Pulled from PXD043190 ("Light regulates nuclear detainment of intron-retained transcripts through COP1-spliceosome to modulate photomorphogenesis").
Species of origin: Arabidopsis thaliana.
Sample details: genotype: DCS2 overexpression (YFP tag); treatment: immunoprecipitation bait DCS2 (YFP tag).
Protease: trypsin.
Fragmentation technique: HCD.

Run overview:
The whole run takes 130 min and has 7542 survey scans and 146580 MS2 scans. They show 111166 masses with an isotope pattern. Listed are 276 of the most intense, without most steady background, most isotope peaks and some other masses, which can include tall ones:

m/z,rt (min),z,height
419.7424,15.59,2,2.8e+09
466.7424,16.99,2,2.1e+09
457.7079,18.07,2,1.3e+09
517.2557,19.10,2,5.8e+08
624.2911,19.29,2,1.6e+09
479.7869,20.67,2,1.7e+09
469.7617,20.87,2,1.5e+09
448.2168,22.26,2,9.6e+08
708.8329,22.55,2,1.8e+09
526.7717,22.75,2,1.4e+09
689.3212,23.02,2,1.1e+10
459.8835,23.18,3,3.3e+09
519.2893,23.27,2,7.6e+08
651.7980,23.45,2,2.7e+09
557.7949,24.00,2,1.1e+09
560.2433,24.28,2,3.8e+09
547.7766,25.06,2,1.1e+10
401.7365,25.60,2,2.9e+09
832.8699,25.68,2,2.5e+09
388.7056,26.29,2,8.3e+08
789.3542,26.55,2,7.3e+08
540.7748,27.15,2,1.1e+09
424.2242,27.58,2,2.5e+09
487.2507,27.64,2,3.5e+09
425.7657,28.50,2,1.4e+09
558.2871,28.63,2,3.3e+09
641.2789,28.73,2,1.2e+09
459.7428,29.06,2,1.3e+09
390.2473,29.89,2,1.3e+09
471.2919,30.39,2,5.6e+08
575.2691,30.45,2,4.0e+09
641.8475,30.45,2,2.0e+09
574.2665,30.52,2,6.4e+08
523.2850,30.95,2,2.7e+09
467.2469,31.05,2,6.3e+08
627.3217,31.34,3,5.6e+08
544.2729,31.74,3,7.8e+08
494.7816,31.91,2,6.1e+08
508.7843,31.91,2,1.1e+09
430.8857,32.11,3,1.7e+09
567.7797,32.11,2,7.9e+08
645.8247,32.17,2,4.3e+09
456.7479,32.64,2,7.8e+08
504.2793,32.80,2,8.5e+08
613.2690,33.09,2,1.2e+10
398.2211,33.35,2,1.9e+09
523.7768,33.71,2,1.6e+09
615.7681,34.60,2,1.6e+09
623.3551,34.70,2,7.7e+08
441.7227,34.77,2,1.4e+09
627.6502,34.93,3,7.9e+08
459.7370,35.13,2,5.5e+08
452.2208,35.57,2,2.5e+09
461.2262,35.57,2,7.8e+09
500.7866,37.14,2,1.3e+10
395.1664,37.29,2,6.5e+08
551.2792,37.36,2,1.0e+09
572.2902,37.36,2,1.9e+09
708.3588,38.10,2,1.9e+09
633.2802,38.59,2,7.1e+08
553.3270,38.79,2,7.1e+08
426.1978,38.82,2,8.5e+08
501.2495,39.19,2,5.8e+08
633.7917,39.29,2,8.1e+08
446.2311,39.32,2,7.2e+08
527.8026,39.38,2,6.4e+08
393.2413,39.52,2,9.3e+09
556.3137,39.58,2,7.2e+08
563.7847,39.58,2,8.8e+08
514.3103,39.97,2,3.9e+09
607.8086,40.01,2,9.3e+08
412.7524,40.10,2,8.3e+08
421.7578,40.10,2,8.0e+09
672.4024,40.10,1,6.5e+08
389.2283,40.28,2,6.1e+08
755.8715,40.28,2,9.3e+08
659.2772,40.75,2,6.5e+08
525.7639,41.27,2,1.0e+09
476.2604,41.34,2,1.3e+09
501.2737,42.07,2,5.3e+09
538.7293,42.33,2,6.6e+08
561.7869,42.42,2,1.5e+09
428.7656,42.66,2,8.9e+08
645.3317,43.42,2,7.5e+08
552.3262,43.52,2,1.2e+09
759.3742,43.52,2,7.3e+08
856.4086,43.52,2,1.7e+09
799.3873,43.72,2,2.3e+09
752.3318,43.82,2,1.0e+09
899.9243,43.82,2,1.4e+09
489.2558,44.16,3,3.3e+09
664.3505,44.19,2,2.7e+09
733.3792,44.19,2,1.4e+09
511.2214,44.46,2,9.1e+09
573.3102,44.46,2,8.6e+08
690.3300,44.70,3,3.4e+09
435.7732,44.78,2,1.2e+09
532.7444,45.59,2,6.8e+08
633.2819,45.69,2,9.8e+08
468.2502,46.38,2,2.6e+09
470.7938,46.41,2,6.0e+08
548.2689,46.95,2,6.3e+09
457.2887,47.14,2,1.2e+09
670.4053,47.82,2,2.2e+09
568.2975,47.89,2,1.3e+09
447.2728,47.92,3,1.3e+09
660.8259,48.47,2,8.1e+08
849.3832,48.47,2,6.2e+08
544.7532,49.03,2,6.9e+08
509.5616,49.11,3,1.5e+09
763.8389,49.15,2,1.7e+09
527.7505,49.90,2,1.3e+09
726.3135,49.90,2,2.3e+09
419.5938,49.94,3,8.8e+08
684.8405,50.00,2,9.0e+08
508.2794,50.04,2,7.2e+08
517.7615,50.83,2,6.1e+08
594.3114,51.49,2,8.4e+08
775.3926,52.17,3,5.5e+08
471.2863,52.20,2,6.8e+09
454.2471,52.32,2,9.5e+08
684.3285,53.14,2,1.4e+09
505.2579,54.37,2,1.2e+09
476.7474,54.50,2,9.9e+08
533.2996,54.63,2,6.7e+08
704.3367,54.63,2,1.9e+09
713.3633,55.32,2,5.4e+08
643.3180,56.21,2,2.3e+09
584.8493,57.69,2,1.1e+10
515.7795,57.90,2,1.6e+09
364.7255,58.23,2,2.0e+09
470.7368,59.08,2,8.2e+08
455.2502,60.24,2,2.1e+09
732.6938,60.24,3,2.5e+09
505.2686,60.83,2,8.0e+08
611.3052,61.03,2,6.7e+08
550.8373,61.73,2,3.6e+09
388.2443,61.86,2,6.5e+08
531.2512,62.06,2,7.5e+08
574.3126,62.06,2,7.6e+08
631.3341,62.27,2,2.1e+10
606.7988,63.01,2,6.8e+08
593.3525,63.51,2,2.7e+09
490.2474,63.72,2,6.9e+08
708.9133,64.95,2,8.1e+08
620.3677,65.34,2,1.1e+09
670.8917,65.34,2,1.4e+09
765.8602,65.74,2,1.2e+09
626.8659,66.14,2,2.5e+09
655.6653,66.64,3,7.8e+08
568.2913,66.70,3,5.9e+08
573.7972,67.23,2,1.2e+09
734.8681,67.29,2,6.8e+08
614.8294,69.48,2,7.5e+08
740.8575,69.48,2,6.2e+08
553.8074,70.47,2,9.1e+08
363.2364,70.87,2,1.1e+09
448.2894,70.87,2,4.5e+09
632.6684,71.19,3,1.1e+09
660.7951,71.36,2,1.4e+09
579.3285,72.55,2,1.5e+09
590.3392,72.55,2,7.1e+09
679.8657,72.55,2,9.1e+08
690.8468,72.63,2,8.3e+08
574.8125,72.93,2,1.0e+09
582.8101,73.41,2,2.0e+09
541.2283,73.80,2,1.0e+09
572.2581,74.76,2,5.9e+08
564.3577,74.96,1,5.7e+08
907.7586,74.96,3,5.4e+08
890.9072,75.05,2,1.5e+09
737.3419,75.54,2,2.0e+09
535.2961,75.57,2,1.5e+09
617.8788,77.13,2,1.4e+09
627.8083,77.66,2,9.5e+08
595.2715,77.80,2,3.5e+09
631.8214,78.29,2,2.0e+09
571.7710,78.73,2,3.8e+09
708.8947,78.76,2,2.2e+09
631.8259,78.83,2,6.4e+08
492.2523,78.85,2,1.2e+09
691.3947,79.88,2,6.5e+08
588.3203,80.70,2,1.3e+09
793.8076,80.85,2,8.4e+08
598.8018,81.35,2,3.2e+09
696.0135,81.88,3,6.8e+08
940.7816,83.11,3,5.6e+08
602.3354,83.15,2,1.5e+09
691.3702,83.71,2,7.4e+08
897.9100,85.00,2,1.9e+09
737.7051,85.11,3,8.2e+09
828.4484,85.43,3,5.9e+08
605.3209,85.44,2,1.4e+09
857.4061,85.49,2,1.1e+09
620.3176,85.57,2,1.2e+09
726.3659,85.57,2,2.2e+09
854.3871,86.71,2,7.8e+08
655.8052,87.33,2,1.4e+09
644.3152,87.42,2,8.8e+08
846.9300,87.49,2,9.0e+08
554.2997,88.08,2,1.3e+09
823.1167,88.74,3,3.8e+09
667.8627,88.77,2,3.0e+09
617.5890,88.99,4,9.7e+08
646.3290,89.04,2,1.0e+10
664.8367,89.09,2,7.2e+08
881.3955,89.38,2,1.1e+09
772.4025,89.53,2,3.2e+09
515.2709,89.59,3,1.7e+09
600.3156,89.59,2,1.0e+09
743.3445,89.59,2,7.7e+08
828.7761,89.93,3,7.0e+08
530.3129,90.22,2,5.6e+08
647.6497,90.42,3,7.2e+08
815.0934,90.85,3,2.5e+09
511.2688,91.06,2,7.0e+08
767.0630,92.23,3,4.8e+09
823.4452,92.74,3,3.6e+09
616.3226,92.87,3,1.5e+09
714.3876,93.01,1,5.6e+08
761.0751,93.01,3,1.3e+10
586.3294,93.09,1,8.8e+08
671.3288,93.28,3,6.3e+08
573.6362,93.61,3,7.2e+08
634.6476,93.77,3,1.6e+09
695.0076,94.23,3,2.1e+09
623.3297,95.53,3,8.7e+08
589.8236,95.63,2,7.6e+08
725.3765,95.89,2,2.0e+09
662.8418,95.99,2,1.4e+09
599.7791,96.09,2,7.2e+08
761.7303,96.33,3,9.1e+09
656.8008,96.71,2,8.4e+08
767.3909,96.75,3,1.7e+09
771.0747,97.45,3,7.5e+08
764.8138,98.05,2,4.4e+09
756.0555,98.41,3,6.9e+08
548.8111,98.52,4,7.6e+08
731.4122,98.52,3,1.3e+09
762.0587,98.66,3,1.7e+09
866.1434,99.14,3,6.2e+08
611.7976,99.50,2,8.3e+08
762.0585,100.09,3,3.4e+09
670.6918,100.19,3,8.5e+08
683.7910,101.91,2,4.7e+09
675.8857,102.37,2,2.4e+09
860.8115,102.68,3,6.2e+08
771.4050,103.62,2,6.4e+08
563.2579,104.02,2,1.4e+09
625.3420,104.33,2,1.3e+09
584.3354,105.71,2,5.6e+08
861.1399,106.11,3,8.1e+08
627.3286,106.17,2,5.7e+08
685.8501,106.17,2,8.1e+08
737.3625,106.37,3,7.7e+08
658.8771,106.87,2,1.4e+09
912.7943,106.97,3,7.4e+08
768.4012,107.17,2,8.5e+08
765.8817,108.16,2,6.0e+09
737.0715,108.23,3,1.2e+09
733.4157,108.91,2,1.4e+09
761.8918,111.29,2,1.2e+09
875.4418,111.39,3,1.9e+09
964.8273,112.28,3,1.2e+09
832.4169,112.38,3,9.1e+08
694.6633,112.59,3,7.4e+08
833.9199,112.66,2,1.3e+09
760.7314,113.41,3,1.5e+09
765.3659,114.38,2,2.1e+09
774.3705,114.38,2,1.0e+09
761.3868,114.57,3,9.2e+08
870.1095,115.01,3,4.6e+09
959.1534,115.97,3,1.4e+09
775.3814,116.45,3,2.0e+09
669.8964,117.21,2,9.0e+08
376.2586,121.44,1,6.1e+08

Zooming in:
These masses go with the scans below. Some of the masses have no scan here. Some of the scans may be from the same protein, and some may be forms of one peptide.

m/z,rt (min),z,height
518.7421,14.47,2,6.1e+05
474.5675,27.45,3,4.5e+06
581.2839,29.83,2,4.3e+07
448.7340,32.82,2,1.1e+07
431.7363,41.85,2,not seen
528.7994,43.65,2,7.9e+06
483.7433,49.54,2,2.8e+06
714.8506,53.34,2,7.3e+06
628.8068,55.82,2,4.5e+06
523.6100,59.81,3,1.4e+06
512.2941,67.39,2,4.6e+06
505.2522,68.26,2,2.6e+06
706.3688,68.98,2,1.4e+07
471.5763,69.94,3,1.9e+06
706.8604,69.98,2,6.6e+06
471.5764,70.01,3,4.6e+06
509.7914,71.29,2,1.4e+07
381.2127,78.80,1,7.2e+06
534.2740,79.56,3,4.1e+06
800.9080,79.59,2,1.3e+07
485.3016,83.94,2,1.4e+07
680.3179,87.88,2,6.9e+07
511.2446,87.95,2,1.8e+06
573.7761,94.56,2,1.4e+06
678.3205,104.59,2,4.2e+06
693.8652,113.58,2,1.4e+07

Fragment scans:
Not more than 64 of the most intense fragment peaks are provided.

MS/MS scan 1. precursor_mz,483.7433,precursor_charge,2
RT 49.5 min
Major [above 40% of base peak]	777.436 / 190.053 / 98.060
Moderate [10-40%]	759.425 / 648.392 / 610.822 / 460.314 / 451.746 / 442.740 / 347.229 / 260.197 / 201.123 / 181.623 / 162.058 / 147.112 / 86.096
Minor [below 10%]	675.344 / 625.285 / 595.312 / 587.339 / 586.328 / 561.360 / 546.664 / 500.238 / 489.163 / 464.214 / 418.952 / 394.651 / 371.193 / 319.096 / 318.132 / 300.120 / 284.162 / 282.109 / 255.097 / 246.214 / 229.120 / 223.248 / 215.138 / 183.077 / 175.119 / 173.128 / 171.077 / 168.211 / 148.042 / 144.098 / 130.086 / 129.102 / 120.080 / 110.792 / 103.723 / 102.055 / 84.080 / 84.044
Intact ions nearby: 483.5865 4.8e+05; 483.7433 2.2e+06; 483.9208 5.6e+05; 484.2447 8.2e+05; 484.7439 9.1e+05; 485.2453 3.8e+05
Candidate: (+42.01)-M(+15.99)ESTISLK (99%)
Protein: Mitochondrial import receptor subunit TOM7-1 (TOM7-1, Q9ASY8)
Matched peaks: 190.053: b1, 777.436: y7, 347.229: y3, 451.746: p-CH4SO++, 648.392: y6, 86.096: L/I immonium, 147.112: y1, 759.425: y7-H2O, 162.058: a1, 260.197: y2, 201.123: internal-IS, 460.314: y4, 129.102: y1-H2O, 300.120: internal-EST-H2O, 130.086: y1-NH3, 84.080: K-NH3 immonium, 561.360: y5, 255.097: b2-CH4SO, 319.096: b2, 489.163: b4-H2O, 318.132: internal-EST, 173.128: internal-IS-CO, 84.044: E-H2O immonium, 102.055: E immonium, 215.138: internal-TI

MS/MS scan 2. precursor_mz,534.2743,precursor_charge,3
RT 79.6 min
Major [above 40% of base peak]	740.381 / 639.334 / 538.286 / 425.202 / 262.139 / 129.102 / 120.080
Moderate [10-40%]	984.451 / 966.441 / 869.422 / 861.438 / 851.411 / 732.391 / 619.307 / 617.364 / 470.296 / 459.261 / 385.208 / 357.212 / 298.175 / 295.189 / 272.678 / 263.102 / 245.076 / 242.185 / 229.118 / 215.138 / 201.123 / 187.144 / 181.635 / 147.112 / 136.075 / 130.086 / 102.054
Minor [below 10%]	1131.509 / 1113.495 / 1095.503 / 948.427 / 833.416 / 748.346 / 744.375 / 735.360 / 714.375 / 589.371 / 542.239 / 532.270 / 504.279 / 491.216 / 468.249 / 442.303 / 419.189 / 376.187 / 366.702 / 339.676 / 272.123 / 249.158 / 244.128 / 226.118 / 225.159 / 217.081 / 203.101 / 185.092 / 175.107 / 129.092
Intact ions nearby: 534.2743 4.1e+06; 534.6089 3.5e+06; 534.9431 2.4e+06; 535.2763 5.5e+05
Candidate: LKDLFDETTLYDK (99%)
Protein: Light-harvesting complex-like protein 3 isotype 2, chloroplastic (LIL3.2, Q6NKS4)
Matched peaks: 425.202: y3, 129.102: y1-H2O, 639.334: y5, 538.286: y4, 120.080: F immonium, 740.381: y6, 262.139: y2, 201.123: internal-DL-CO, 147.112: y1, 732.391: b6, 187.144: internal-TL-CO, 229.118: internal-DL, 357.212: b3, 851.411: y7-H2O, 869.422: y7, 245.076: internal-DE, 215.138: internal-TL, 617.364: b5, 242.185: b2, 130.086: y1-NH3, 984.451: y8, 861.438: b7, 136.075: Y immonium, 263.102: internal-FD, 966.441: y8-H2O, 102.054: E immonium, 470.296: b4, 504.279: internal-KDLF, 244.128: y2-H2O, 491.216: internal-DLFD, 376.187: internal-DLF, 217.081: internal-DE-CO, 532.270: b9++, 442.303: a4, 175.107: internal-TT-CO, 1131.509: y9, 714.375: b6-H2O, 366.702: b6++, 589.371: a5, 225.159: b2-NH3, 735.360: y12-H2O++, 203.101: internal-TT, 185.092: internal-TT-H2O

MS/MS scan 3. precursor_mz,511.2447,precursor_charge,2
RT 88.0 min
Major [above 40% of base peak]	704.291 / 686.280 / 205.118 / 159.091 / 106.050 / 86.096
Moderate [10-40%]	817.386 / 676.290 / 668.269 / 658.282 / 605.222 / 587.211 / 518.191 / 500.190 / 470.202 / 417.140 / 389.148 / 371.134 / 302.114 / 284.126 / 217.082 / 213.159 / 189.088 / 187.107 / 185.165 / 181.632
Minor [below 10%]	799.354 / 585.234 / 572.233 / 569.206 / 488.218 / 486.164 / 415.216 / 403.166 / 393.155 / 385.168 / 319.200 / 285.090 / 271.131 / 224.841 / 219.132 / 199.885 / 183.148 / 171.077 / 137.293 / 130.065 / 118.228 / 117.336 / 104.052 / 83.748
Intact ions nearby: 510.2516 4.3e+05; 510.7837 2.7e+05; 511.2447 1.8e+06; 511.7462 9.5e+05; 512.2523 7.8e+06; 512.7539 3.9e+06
Candidate: TDWDSVIVS (99%)
Protein: Light-harvesting complex-like protein 3 isotype 2, chloroplastic (LIL3.2, Q6NKS4)
Matched peaks: 86.096: L/I immonium, 686.280: b6-H2O, 106.050: y1, 205.118: y2, 704.291: b6, 159.091: W immonium, 302.114: internal-DW, 605.222: b5, 587.211: b5-H2O, 518.191: b4, 217.082: b2, 213.159: internal-VI, 417.140: internal-DWD, 371.134: internal-WDS-H2O, 185.165: internal-VI-CO, 189.088: a2, 187.107: y2-H2O, 389.148: internal-WDS, 817.386: b7, 403.166: b3, 799.354: b7-H2O, 415.216: internal-DSVI, 488.218: internal-WDSV

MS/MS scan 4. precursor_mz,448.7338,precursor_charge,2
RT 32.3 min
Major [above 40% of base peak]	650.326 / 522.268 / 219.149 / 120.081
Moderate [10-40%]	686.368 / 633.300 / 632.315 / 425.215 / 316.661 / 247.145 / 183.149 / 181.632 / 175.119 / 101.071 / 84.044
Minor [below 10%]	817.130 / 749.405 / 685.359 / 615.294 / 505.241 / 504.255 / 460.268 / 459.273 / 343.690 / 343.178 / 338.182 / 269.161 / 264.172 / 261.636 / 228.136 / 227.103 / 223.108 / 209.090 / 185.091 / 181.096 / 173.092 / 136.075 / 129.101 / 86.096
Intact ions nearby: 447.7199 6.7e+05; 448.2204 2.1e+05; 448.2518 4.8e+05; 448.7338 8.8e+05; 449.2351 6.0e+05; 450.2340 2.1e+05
Candidate: FVQPSYR (99%)
Protein: Methionine--tRNA ligase, chloroplastic/mitochondrial (OVA1, Q9M2T9)
Matched peaks: 522.268: y4, 120.081: F immonium, 219.149: a2, 650.326: y5, 316.661: y5-H2O++, 101.071: Q immonium, 633.300: y5-NH3, 175.119: y1, 84.044: Q-NH3 immonium, 632.315: y5-H2O, 425.215: y3, 247.145: b2, 505.241: y4-NH3, 338.182: y2, 261.636: y4++, 504.255: y4-H2O, 136.075: Y immonium, 228.136: internal-VQ, 185.091: internal-PS

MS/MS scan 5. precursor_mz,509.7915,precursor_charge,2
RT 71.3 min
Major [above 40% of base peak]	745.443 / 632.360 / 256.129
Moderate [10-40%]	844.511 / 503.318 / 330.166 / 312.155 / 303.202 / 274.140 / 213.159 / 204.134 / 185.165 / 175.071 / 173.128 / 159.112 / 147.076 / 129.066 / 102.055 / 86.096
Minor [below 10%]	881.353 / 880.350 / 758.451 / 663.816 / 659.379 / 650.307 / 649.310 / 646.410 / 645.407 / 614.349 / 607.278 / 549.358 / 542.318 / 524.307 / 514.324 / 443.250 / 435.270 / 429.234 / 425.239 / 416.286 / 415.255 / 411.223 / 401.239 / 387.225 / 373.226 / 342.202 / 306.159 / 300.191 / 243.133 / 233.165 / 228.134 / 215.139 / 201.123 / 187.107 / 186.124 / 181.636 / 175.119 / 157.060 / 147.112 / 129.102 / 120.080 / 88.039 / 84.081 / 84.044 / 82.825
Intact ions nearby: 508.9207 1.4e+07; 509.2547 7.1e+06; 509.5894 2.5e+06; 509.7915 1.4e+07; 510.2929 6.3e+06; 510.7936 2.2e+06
Candidate: SSVLESIVGK (99%)
Protein: Phragmoplastin DRP1A (DRP1A, P42697)
Matched peaks: 745.443: y7, 632.360: y6, 256.129: b3-H2O, 303.202: y3, 503.318: y5, 204.134: y2, 147.076: a2, 175.071: b2, 844.511: y8, 86.096: L/I immonium, 185.165: internal-VL-CO, 330.166: internal-LES, 274.140: b3, 312.155: internal-LES-H2O, 173.128: internal-SI-CO, 213.159: internal-VL, 102.055: E immonium, 614.349: y6-H2O, 429.234: internal-SVLE, 243.133: internal-LE, 129.102: y1-H2O, 147.112: y1, 201.123: internal-SI, 157.060: b2-H2O, 416.286: y4, 443.250: internal-LESI, 187.107: y2-NH3, 186.124: y2-H2O, 84.044: E-H2O immonium, 215.139: internal-LE-CO, 84.081: K-NH3 immonium, 342.202: internal-VLE, 300.191: internal-SVL, 373.226: y7++, 387.225: b4

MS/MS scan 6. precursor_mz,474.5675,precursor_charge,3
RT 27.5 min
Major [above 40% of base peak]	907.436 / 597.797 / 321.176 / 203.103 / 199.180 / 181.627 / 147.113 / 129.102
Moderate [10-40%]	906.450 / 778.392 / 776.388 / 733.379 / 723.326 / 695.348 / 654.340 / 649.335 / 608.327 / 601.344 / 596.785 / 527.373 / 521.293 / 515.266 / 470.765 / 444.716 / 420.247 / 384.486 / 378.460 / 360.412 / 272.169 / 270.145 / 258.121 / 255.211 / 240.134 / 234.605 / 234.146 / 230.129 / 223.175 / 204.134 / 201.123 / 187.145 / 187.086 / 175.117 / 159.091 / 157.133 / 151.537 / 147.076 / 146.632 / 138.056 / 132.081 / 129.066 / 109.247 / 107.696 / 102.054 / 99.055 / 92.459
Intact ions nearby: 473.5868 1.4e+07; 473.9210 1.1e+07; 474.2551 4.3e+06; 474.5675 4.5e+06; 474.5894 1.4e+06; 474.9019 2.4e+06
Candidate: AWKEPDSSTVSSK (99%)
Protein: Light-harvesting complex-like protein 3 isotype 2, chloroplastic (LIL3.2, Q6NKS4)
Matched peaks: 907.436: y9, 129.102: y1-H2O, 321.176: y3, 147.113: y1, 230.129: a2, 515.266: b4, 521.293: y5, 608.327: y6, 695.348: y7, 258.121: b2, 420.247: y4, 234.146: y2, 159.091: W immonium, 102.054: E immonium

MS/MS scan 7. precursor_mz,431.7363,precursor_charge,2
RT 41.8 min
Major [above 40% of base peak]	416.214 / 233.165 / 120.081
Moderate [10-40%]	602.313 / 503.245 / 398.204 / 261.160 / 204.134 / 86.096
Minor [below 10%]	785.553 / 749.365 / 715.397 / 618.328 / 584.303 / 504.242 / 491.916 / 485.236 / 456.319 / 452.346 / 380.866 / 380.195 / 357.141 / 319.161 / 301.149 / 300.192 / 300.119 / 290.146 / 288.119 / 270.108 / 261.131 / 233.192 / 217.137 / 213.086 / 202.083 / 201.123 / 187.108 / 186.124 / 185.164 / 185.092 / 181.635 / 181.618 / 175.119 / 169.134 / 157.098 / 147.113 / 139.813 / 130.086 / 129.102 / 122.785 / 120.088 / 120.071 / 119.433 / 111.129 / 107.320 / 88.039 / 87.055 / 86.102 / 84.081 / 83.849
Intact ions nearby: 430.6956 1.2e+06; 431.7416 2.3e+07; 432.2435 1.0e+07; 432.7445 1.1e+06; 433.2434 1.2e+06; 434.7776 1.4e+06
Candidate: FLVSPDGK (99%)
Protein: Probable glutathione peroxidase 2 (GPX2, O04922)
Matched peaks: 120.081: F immonium, 233.165: a2, 416.214: y4, 86.096: L/I immonium, 503.245: y5, 602.313: y6, 204.134: y2, 261.160: b2, 398.204: y4-H2O, 213.086: internal-PD, 715.397: y7, 584.303: y6-H2O, 485.236: y5-H2O, 319.161: y3, 129.102: y1-H2O, 270.108: internal-PDG, 147.113: y1, 186.124: y2-H2O, 88.039: D immonium, 185.092: internal-SP, 130.086: y1-NH3, 84.081: K-NH3 immonium, 187.108: y2-NH3, 300.119: internal-SPD, 301.149: y3-H2O, 357.141: internal-SPDG, 157.098: internal-SP-CO, 300.192: internal-LVS

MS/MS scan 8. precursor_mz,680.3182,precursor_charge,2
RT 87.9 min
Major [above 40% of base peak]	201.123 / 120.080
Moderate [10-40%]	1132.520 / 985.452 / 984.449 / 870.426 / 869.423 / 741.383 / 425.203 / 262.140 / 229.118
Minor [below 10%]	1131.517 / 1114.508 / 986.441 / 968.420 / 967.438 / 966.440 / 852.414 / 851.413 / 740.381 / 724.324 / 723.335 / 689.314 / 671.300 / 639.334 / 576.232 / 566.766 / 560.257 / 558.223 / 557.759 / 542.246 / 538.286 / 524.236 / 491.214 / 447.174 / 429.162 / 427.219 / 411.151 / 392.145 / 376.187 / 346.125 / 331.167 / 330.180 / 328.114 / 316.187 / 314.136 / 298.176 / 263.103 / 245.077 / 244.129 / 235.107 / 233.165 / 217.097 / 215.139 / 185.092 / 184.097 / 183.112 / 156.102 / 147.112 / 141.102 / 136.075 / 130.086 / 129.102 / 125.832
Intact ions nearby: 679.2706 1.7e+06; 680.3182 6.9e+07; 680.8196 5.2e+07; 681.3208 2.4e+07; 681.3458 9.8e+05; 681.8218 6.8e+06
Against scan 2, this peptide measures about 241.18 Da lighter. The peaks in common include that scan's y2, y3, y4, y5, y6, y7, y8 and y9. Moved by the same mass: scan 2's b4 to 229.118 (b2 here), b5 to 376.187 (b3 here), b6 to 491.214 (b4 here).
Candidate: DLFDETTLYDK (99%)
Protein: Light-harvesting complex-like protein 3 isotype 2, chloroplastic (LIL3.2, Q6NKS4)
Matched peaks: 201.123: a2, 120.080: F immonium, 229.118: b2, 425.203: y3, 984.449: y8, 262.140: y2, 869.423: y7, 740.381: y6, 263.103: internal-FD, 639.334: y5, 1131.517: y9, 538.286: y4, 235.107: internal-FD-CO, 147.112: y1, 245.077: internal-DE, 129.102: y1-H2O, 851.413: y7-H2O, 376.187: b3, 392.145: internal-FDE, 298.176: internal-TTL-H2O, 346.125: internal-DET, 136.075: Y immonium, 130.086: y1-NH3, 447.174: internal-DETT, 215.139: internal-TL, 328.114: internal-DET-H2O, 966.440: y8-H2O, 244.129: y2-H2O, 491.214: b4, 316.187: internal-TTL

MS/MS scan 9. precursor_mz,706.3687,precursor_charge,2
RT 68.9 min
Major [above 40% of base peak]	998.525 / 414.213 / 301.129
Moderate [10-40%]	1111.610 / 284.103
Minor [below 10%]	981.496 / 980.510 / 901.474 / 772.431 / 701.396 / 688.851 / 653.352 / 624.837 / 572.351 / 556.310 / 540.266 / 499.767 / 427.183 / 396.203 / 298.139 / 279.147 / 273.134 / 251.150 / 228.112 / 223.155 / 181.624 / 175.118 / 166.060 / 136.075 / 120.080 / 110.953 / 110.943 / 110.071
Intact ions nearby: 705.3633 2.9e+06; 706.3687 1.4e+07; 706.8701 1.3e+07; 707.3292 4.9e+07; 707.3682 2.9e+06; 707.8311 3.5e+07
Candidate: YHLPEAELLNGR (99%)
Protein: Light-harvesting complex-like protein 3 isotype 2, chloroplastic (LIL3.2, Q6NKS4) (or a close relative)
Matched peaks: 998.525: y9, 301.129: b2, 414.213: b3, 1111.610: y10, 273.134: a2, 772.431: y7, 251.150: internal-HL, 572.351: y5, 981.496: y9-NH3, 396.203: b3-H2O, 901.474: y8, 223.155: internal-HL-CO, 110.071: H immonium, 499.767: y9++, 624.837: y11++, 701.396: y6, 136.075: Y immonium, 980.510: y9-H2O, 540.266: internal-PEAEL, 427.183: internal-PEAE, 556.310: y10++, 653.352: internal-PEAELL, 175.118: y1, 298.139: internal-PEA

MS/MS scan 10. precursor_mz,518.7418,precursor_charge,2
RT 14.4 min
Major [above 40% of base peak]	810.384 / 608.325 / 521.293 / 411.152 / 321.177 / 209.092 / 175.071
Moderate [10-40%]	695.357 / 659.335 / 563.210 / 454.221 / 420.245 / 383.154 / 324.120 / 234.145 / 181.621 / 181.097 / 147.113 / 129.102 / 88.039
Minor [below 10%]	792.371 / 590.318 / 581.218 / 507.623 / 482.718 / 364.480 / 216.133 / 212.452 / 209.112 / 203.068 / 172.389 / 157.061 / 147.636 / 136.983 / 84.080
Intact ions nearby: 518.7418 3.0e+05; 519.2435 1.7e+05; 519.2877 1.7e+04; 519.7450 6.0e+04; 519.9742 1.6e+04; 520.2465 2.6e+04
Against scan 6, the neutral mass is about 385.21 Da lighter. Recurring here: that scan's y1, y2, y3, y4, y5, y6 and y7.
Candidate: EPDSSTVSSK (99%)
Protein: Light-harvesting complex-like protein 3 isotype 2, chloroplastic (LIL3.2, Q6NKS4)
Matched peaks: 209.092: b2-H2O, 321.177: y3, 608.325: y6, 521.293: y5, 810.384: y8, 175.071: internal-SS, 411.152: b4-H2O, 695.357: y7, 147.113: y1, 420.245: y4, 234.145: y2, 88.039: D immonium, 324.120: b3-H2O, 454.221: y9++, 129.102: y1-H2O, 157.061: internal-SS-H2O, 216.133: y2-H2O, 792.371: y8-H2O, 84.080: K-NH3 immonium, 203.068: internal-DS, 590.318: y6-H2O

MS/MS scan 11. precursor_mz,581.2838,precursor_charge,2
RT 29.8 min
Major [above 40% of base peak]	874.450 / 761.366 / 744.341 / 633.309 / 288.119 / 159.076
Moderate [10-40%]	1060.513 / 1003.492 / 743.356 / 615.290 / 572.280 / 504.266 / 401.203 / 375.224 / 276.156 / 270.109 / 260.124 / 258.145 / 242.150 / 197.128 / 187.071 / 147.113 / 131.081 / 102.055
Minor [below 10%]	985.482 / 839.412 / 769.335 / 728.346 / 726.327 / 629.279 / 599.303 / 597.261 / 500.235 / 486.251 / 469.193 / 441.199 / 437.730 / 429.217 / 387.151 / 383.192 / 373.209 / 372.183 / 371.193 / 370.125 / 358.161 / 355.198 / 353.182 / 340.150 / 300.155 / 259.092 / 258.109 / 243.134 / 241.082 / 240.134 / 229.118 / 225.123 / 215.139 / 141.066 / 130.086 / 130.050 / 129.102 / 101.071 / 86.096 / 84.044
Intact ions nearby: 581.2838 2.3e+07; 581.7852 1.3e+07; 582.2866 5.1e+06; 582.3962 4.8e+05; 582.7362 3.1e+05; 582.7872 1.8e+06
Candidate: TGELQEEVEK (99%)
Protein: Monothiol glutaredoxin-S14, chloroplastic (GRXS14, Q84Y95)
Matched peaks: 288.119: b3, 874.450: y7, 159.076: b2, 761.366: y6, 633.309: y5, 744.341: y6-NH3, 1060.513: y9, 1003.492: y8, 131.081: a2, 504.266: y4, 276.156: y2, 375.224: y3, 102.055: E immonium, 743.356: y6-H2O, 187.071: internal-GE, 147.113: y1, 258.145: y2-H2O, 270.109: b3-H2O, 401.203: b4, 242.150: internal-LQ, 572.280: p-H2O++, 260.124: a3, 130.086: y1-NH3, 387.151: internal-QEE, 437.730: y7++, 129.102: y1-H2O, 215.139: internal-EL-CO, 243.134: internal-EL, 84.044: E-H2O immonium, 353.182: internal-ELQ-H2O, 300.155: internal-GEL, 86.096: L/I immonium, 500.235: internal-ELQE, 985.482: y8-H2O, 225.123: internal-EL-H2O, 258.109: internal-QE, 372.183: y6-H2O++, 371.193: internal-ELQ, 358.161: internal-EEV, 486.251: y4-H2O, 259.092: internal-EE, 141.066: b2-H2O, 241.082: internal-EE-H2O, 373.209: a4, 383.192: b4-H2O, 340.150: internal-EEV-H2O, 229.118: internal-EV, 101.071: Q immonium, 769.335: b7-H2O, 429.217: y7-NH3++

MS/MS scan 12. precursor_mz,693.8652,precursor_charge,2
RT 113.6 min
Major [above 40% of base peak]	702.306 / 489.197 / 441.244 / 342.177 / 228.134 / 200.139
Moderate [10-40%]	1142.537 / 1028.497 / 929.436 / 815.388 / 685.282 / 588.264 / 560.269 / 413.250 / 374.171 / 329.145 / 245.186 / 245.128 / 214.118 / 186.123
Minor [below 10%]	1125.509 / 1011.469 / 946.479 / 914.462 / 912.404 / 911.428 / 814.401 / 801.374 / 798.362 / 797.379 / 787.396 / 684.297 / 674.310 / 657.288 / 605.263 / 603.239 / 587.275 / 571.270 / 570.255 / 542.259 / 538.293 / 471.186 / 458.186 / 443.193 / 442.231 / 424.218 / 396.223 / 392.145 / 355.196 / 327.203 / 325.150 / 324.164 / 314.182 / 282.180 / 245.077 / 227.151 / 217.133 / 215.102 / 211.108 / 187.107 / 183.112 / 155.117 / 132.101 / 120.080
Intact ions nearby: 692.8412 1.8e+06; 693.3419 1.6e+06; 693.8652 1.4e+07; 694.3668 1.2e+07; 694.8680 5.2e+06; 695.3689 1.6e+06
Candidate: NLNVPFEDVNIL (99%)
Protein: Monothiol glutaredoxin-S14, chloroplastic (GRXS14, Q84Y95)
Matched peaks: 228.134: b2, 489.197: internal-PFED, 702.306: internal-PFEDVN, 342.177: b3, 200.139: a2, 441.244: b4, 588.264: internal-PFEDV, 929.436: b8, 374.171: internal-PFE, 245.186: y2, 214.118: internal-NV, 1028.497: b9, 413.250: a4, 245.128: internal-PF, 329.145: internal-DVN, 186.123: internal-NV-CO, 1142.537: b10, 912.404: b8-NH3, 217.133: internal-PF-CO, 211.108: b2-NH3, 946.479: y8, 325.150: b3-NH3, 215.102: internal-DV, 814.401: b7, 442.231: internal-DVNI, 132.101: y1, 1011.469: b9-NH3, 187.107: internal-DV-CO, 797.379: b7-NH3, 458.186: internal-EDVN, 314.182: a3, 424.218: b4-NH3, 324.164: b3-H2O, 1125.509: b10-NH3, 327.203: internal-LNV, 392.145: internal-FED, 120.080: F immonium, 911.428: b8-H2O, 245.077: internal-ED, 538.293: b5

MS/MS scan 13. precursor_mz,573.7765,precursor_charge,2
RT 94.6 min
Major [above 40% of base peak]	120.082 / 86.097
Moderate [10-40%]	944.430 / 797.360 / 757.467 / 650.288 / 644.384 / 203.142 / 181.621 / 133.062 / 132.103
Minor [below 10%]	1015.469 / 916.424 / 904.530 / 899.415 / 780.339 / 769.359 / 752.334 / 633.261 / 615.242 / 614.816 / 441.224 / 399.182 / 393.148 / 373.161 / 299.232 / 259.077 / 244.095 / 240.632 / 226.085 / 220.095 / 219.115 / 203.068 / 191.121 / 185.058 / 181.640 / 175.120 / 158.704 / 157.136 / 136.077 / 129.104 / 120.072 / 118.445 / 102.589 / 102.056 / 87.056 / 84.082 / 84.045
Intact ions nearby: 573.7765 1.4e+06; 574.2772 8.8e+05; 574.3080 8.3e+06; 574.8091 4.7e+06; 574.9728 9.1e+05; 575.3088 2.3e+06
Candidate: KEDNYFFAL (95%)
Protein: Methionine--tRNA ligase, chloroplastic/mitochondrial (OVA1, Q9M2T9)
Matched peaks: 120.082: F immonium, 86.097: L/I immonium, 132.103: y1, 797.360: b6, 650.288: b5, 203.142: y2, 944.430: b7, 780.339: b6-NH3, 393.148: internal-DNY, 84.082: K-NH3 immonium, 219.115: internal-FA, 136.077: Y immonium, 1015.469: b8, 84.045: E-H2O immonium, 191.121: internal-FA-CO, 769.359: a6, 87.056: N immonium, 102.056: E immonium, 633.261: b5-NH3, 399.182: b6++

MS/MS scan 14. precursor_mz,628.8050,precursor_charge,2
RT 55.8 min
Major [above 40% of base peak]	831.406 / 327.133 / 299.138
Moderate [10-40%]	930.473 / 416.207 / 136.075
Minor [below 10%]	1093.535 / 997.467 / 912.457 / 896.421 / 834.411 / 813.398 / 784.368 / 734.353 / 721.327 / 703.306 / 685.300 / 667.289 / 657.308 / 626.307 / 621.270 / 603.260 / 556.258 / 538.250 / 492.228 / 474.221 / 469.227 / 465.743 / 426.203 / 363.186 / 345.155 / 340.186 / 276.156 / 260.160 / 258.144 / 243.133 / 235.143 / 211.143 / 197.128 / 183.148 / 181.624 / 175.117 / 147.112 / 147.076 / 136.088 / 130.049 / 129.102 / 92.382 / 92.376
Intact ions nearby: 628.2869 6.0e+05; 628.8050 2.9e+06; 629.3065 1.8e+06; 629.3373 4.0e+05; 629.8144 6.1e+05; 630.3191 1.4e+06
Candidate: YYVPLEESEK (99%)
Protein: AP-2 complex subunit sigma (AP17, Q84WL9)
Matched peaks: 831.406: y7, 299.138: a2, 327.133: b2, 136.075: Y immonium, 930.473: y8, 416.207: y7++, 621.270: y5, 492.228: y4, 734.353: y6, 363.186: y3, 469.227: internal-PLEE, 183.148: internal-PL-CO, 340.186: internal-PLE, 685.300: internal-PLEESE, 813.398: y7-H2O, 1093.535: y9, 556.258: internal-PLEES, 211.143: internal-PL, 474.221: y4-H2O, 147.112: y1, 129.102: y1-H2O, 603.260: y5-H2O, 426.203: b3, 465.743: y8++, 912.457: y8-H2O, 276.156: y2, 258.144: y2-H2O, 243.133: internal-LE, 197.128: internal-VP

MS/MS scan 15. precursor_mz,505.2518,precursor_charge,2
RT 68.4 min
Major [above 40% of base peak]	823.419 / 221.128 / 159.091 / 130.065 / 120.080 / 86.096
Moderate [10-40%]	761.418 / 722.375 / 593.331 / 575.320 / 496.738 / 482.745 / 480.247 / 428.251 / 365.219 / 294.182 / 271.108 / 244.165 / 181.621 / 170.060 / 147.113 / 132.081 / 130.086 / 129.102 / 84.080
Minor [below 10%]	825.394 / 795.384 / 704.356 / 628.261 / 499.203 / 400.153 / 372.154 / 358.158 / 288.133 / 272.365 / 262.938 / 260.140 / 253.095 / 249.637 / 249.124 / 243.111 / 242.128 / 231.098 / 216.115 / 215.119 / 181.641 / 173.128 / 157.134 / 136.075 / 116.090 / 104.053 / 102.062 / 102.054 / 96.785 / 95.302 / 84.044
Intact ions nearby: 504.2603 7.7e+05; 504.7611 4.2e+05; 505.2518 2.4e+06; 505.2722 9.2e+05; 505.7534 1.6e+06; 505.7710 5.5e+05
Candidate: WTEIDAFK (99%)
Protein: Isoleucine--tRNA ligase, cytoplasmic (At4g10320, F4JLM5)
Matched peaks: 159.091: W immonium, 120.080: F immonium, 823.419: y7, 86.096: L/I immonium, 722.375: y6, 147.113: y1, 365.219: y3, 294.182: y2, 480.247: y4, 84.080: K-NH3 immonium, 593.331: y5, 129.102: y1-H2O, 130.086: y1-NH3, 575.320: y5-H2O, 496.738: p-NH3++, 260.140: a2, 288.133: b2, 704.356: y6-H2O, 102.054: E immonium, 231.098: internal-TE, 84.044: E-H2O immonium

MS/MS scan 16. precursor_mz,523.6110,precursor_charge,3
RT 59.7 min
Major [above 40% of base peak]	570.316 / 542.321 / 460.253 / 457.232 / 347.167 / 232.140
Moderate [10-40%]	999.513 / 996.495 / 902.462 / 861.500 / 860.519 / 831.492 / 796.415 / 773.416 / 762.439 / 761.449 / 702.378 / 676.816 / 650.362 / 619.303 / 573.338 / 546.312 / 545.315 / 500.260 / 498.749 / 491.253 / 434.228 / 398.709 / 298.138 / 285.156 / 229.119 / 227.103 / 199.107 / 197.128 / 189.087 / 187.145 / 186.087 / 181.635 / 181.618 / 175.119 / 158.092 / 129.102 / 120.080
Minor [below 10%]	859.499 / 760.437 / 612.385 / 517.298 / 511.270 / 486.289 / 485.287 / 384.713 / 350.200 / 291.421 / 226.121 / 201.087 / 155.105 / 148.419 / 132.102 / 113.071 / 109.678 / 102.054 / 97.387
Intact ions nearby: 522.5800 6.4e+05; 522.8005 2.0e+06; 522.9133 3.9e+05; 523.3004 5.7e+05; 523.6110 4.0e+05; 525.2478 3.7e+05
Candidate: RYHLPEAELLN(+0.98)GR (99%)
Protein: Light-harvesting complex-like protein 3 isotype 2, chloroplastic (LIL3.2, Q6NKS4) (or a close relative)
Matched peaks: 570.316: b4, 232.140: y2, 457.232: b3, 542.321: a4, 347.167: y3, 460.253: y4, 773.416: y7, 500.260: y9++, 573.338: y5, 227.103: internal-PE, 498.749: b8++, 434.228: b7++, 398.709: b6++, 158.092: y1-NH3, 902.462: y8, 996.495: b8, 999.513: y9, 702.378: y6, 796.415: b6, 175.119: y1, 298.138: internal-PEA, 199.107: internal-PE-CO, 491.253: y9-H2O++, 229.119: b3++, 511.270: internal-YHLP, 201.087: internal-EA, 102.054: E immonium

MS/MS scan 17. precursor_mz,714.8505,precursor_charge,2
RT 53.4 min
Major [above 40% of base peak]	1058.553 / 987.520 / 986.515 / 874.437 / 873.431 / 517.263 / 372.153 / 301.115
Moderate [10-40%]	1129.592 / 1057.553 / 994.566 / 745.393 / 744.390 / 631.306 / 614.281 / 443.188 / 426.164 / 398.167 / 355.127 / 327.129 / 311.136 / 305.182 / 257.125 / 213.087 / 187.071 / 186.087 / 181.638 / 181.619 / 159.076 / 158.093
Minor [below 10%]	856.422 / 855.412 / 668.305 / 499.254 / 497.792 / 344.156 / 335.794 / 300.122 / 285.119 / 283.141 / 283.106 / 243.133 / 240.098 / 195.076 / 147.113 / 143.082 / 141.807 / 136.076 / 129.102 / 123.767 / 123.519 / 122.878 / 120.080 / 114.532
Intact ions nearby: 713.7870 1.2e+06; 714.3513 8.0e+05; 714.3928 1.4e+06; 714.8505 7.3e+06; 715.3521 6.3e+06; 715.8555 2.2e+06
Candidate: DANAALEINPDSAK (99%)
Protein: FAM10 family protein At4g22670 (At4g22670, Q93YR3)
Matched peaks: 517.263: y5, 301.115: b3, 372.153: b4, 986.515: y9, 873.431: y8, 631.306: y6, 744.390: y7, 187.071: b2, 305.182: y3, 159.076: a2, 186.087: internal-AN, 1057.553: y10, 443.188: b5, 426.164: b5-NH3, 213.087: internal-PD, 257.125: internal-ANA, 327.129: internal-NPD, 158.093: internal-AN-CO, 355.127: b4-NH3, 614.281: y6-NH3, 499.254: y5-H2O, 243.133: internal-LE, 283.106: b3-H2O, 129.102: y1-H2O, 300.122: internal-PDS, 344.156: a4, 147.113: y1, 143.082: internal-AA

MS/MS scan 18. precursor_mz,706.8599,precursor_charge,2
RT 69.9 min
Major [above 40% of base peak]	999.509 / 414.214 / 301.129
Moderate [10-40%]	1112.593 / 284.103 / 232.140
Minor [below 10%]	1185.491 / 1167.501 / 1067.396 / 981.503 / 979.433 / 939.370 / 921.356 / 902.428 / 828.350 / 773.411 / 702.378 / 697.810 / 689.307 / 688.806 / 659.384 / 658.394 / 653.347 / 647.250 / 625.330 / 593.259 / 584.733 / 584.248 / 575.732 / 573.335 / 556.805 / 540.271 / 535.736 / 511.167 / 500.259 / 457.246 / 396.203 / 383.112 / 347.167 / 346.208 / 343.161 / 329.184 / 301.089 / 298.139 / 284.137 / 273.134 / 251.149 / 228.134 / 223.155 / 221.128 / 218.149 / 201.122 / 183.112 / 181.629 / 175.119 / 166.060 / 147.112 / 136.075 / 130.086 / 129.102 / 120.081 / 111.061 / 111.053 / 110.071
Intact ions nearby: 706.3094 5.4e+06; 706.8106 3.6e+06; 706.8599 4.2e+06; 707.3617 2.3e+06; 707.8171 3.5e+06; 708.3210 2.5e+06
Relative to scan 9, the neutral mass is about 0.98 Da heavier. Shared peaks include scan 9's b2, b3 and y1. Moved by the same mass, divided by the ion's charge: scan 9's y5 to 573.335, y6 to 702.378, y7 to 773.411, y9 to 999.509, y9++ to 500.259.
Candidate: YHLPEAELLN(+0.98)GR (99%)
Protein: Light-harvesting complex-like protein 3 isotype 2, chloroplastic (LIL3.2, Q6NKS4) (or a close relative)
Matched peaks: 999.509: y9, 301.129: b2, 414.214: b3, 232.140: y2, 1112.593: y10, 273.134: a2, 347.167: y3, 773.411: y7, 251.149: internal-HL, 396.203: b3-H2O, 110.071: H immonium, 625.330: y11++, 500.259: y9++, 573.335: y5, 223.155: internal-HL-CO, 556.805: y10++, 981.503: y9-H2O, 653.347: internal-PEAELL, 702.378: y6, 298.139: internal-PEA, 136.075: Y immonium, 175.119: y1

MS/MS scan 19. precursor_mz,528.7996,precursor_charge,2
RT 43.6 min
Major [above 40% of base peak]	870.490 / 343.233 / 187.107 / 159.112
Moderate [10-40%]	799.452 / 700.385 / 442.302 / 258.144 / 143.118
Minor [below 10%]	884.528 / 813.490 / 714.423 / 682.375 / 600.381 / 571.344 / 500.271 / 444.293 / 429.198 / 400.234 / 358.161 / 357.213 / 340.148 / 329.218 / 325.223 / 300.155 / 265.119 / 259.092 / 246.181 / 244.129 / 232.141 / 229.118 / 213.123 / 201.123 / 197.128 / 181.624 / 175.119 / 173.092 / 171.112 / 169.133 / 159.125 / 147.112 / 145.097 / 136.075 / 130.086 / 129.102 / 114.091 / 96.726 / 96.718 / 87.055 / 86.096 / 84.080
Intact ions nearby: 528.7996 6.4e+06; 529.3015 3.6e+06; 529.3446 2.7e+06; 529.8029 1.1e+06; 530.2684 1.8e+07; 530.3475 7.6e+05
Candidate: SVAVEEVPVK (99%)
Protein: Light-harvesting complex-like protein 3 isotype 2, chloroplastic (LIL3.2, Q6NKS4)
Matched peaks: 159.112: a2, 343.233: y3, 870.490: y8, 187.107: b2, 700.385: y6, 258.144: b3, 799.452: y7, 143.118: internal-VA-CO, 442.302: y4, 429.198: internal-AVEE, 171.112: internal-VA, 147.112: y1, 571.344: y5, 358.161: internal-VEE, 197.128: internal-VP, 682.375: y6-H2O, 169.133: internal-VP-CO, 129.102: y1-H2O, 259.092: internal-EE, 300.155: internal-AVE, 229.118: internal-VE, 130.086: y1-NH3, 325.223: y3-H2O, 246.181: y2, 400.234: y7++, 329.218: a4, 84.080: K-NH3 immonium, 201.123: internal-VE-CO, 357.213: b4, 340.148: internal-VEE-H2O

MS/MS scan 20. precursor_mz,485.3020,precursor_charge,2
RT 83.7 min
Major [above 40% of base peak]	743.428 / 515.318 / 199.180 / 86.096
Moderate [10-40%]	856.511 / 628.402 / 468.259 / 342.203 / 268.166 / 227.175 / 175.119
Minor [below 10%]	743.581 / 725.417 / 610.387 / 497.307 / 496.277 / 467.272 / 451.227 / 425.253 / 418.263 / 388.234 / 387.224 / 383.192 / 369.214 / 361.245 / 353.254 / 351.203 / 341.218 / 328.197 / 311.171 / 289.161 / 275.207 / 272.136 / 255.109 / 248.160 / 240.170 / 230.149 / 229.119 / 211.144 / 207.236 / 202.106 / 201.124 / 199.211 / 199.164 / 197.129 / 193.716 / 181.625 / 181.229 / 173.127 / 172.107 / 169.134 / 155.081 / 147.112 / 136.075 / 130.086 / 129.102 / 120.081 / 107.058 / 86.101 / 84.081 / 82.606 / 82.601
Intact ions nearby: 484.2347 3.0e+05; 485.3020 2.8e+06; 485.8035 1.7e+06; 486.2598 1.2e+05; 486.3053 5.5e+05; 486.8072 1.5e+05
Candidate: LIDLPGLTK (99%)
Protein: Phragmoplastin DRP1A (DRP1A, P42697) (or a close relative)
Matched peaks: 86.096: L/I immonium, 199.180: a2, 515.318: y5, 743.428: y7, 628.402: y6, 342.203: b3, 227.175: b2, 856.511: y8, 268.166: internal-LPG, 248.160: y2, 369.214: internal-PGLT, 497.307: y5-H2O, 383.192: internal-DLPG, 155.081: internal-PG, 201.124: y4-NH3++, 129.102: y1-H2O, 725.417: y7-H2O, 147.112: y1, 361.245: y3, 418.263: y4, 229.119: internal-ID, 230.149: y2-H2O, 84.081: K-NH3 immonium, 610.387: y6-H2O, 130.086: y1-NH3, 211.144: internal-LP

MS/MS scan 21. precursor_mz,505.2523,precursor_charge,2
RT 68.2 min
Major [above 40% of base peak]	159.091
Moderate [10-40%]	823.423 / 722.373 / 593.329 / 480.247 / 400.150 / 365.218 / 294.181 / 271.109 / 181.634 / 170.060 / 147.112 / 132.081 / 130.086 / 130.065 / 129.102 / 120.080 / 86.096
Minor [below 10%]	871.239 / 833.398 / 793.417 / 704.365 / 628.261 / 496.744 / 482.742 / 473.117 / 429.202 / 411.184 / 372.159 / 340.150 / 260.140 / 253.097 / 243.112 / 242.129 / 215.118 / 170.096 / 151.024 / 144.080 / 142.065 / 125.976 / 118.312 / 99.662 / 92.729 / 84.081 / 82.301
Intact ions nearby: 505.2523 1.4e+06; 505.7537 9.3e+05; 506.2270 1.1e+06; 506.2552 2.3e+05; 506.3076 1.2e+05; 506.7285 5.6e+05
Same precursor as scan 15 and at about the same time. The peaks in common include scan 15's y1, y2, y3, y4, y5, y6 and y7.
Candidate: WTEIDAFK (99%)
Protein: Isoleucine--tRNA ligase, cytoplasmic (At4g10320, F4JLM5)
Matched peaks: 159.091: W immonium, 823.423: y7, 722.373: y6, 147.112: y1, 593.329: y5, 294.181: y2, 480.247: y4, 365.218: y3, 120.080: F immonium, 129.102: y1-H2O, 86.096: L/I immonium, 130.086: y1-NH3, 704.365: y6-H2O, 84.081: K-NH3 immonium, 260.140: a2, 496.744: p-NH3++, 429.202: internal-EIDA

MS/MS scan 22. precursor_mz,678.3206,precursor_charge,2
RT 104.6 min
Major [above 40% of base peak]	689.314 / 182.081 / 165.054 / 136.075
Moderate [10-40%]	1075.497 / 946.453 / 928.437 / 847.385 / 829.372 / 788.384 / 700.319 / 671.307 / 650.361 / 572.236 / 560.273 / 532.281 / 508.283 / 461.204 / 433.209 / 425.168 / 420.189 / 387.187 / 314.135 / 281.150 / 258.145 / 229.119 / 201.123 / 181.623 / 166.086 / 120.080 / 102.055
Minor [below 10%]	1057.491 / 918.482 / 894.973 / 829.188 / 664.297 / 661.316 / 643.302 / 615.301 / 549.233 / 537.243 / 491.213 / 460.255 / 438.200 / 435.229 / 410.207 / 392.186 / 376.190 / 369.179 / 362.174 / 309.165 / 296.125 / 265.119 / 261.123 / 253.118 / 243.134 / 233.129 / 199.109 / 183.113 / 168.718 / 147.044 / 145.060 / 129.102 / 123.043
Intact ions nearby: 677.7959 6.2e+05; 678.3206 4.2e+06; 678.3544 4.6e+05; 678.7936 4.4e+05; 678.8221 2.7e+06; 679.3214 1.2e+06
Candidate: SGLEPTDFVEVY (99%)
Protein: Isoleucine--tRNA ligase, cytoplasmic (At4g10320, F4JLM5)
Matched peaks: 182.081: y1, 136.075: Y immonium, 689.314: internal-PTDFVE, 847.385: b8, 120.080: F immonium, 314.135: internal-PTD, 281.150: y2, 461.204: internal-PTDF, 258.145: b3, 1075.497: b10, 946.453: b9, 560.273: internal-PTDFV, 387.187: b4, 829.372: b8-H2O, 229.119: internal-VE, 102.055: E immonium, 700.319: b7, 928.437: b9-H2O, 201.123: internal-VE-CO, 1057.491: b10-H2O, 369.179: b4-H2O, 145.060: b2, 362.174: internal-DFV, 243.134: internal-LE, 199.109: internal-PT, 491.213: internal-DFVE, 392.186: y3-H2O, 376.190: internal-FVE, 296.125: internal-PTD-H2O

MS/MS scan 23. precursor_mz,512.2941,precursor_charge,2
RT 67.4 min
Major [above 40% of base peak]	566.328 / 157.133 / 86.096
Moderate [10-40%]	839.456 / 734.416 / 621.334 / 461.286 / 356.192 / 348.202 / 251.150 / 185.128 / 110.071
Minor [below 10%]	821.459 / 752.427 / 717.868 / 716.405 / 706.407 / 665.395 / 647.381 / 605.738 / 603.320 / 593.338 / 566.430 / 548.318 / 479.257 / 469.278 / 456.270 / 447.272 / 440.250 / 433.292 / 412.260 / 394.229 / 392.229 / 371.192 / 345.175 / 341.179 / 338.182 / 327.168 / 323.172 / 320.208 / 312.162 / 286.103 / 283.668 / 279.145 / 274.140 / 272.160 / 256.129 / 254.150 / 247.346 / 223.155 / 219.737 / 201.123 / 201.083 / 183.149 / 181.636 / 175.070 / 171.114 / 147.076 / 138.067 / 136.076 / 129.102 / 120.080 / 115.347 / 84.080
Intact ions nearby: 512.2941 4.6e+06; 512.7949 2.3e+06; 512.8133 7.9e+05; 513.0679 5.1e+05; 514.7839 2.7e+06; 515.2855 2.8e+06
Candidate: AISSVPIHLS (99%)
Protein: Phragmoplastin DRP1A (DRP1A, P42697)
Matched peaks: 157.133: a2, 566.328: y5, 86.096: L/I immonium, 356.192: y3, 185.128: b2, 839.456: y8, 348.202: internal-PIH, 251.150: internal-IH, 110.071: H immonium, 461.286: internal-PIHL, 734.416: y7-H2O, 256.129: internal-SSV-H2O, 272.160: b3, 341.179: b4-H2O, 665.395: y6, 548.318: y5-H2O, 752.427: y7, 223.155: internal-IH-CO, 371.192: internal-SSVP, 175.070: internal-SS, 283.668: y5++, 338.182: y3-H2O, 201.123: y2-H2O, 440.250: b5-H2O, 821.459: y8-H2O, 447.272: internal-VPIH, 469.278: y4, 147.076: internal-SS-CO, 647.381: y6-H2O, 254.150: b3-H2O, 274.140: internal-SSV, 394.229: b8-H2O++

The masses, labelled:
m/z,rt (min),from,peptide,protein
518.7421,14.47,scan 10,EPDSSTVSSK,LIL3.2
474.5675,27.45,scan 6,AWKEPDSSTVSSK,LIL3.2
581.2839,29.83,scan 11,TGELQEEVEK,GRXS14
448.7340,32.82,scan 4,FVQPSYR,OVA1
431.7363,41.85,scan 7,FLVSPDGK,GPX2
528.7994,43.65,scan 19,SVAVEEVPVK,LIL3.2
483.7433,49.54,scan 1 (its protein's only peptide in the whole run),(+42.01)-M(+15.99)ESTISLK,TOM7-1 (rests on one peptide)
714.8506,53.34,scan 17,DANAALEINPDSAK,At4g22670
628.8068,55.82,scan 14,YYVPLEESEK,AP17
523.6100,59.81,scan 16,RYHLPEAELLN(+0.98)GR,LIL3.2 (or a close relative)
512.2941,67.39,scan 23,AISSVPIHLS,DRP1A
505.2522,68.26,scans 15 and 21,WTEIDAFK,At4g10320
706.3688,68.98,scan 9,YHLPEAELLNGR,LIL3.2 (or a close relative)
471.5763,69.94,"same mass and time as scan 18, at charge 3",YHLPEAELLN(+0.98)GR,LIL3.2 (or a close relative)
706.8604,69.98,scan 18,YHLPEAELLN(+0.98)GR,LIL3.2 (or a close relative)
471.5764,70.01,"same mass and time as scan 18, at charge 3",YHLPEAELLN(+0.98)GR,LIL3.2 (or a close relative)
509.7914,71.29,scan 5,SSVLESIVGK,DRP1A
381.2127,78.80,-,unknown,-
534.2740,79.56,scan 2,LKDLFDETTLYDK,LIL3.2
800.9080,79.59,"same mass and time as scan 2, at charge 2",LKDLFDETTLYDK,LIL3.2
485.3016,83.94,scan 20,LIDLPGLTK,DRP1A (or a close relative)
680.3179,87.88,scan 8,DLFDETTLYDK,LIL3.2
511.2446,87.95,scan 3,TDWDSVIVS,LIL3.2
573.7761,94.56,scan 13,KEDNYFFAL,OVA1
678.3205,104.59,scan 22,SGLEPTDFVEVY,At4g10320
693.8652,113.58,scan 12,NLNVPFEDVNIL,GRXS14

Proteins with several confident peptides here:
- Scans 2, 3, 6, 8, 9, 10, 16, 18 and 19: 8 peptides of Light-harvesting complex-like protein 3 isotype 2, chloroplastic (LIL3.2, Q6NKS4). These scans cover residues 61-70, 120-128, 164-176, 228-240 and 245-257 of its 258 residues. 2 of the peptides could also come from a close relative.
- Scans 4 and 13: 2 peptides of Methionine--tRNA ligase, chloroplastic/mitochondrial (OVA1, Q9M2T9). These scans cover residues 222-230 and 247-253 of its 616 residues.
- Scans 5, 20 and 23: 3 peptides of Phragmoplastin DRP1A (DRP1A, P42697). These scans cover residues 48-57, 120-129 and 140-148 of its 610 residues. 1 of the peptides could also come from a close relative.
- Scans 11 and 12: 2 peptides of Monothiol glutaredoxin-S14, chloroplastic (GRXS14, Q84Y95). These scans cover residues 109-120 and 160-169 of its 173 residues.
- Scans 15, 21 and 22: 2 peptides of Isoleucine--tRNA ligase, cytoplasmic (At4g10320, F4JLM5). These scans cover residues 23-30 and 1027-1038 of its 1190 residues.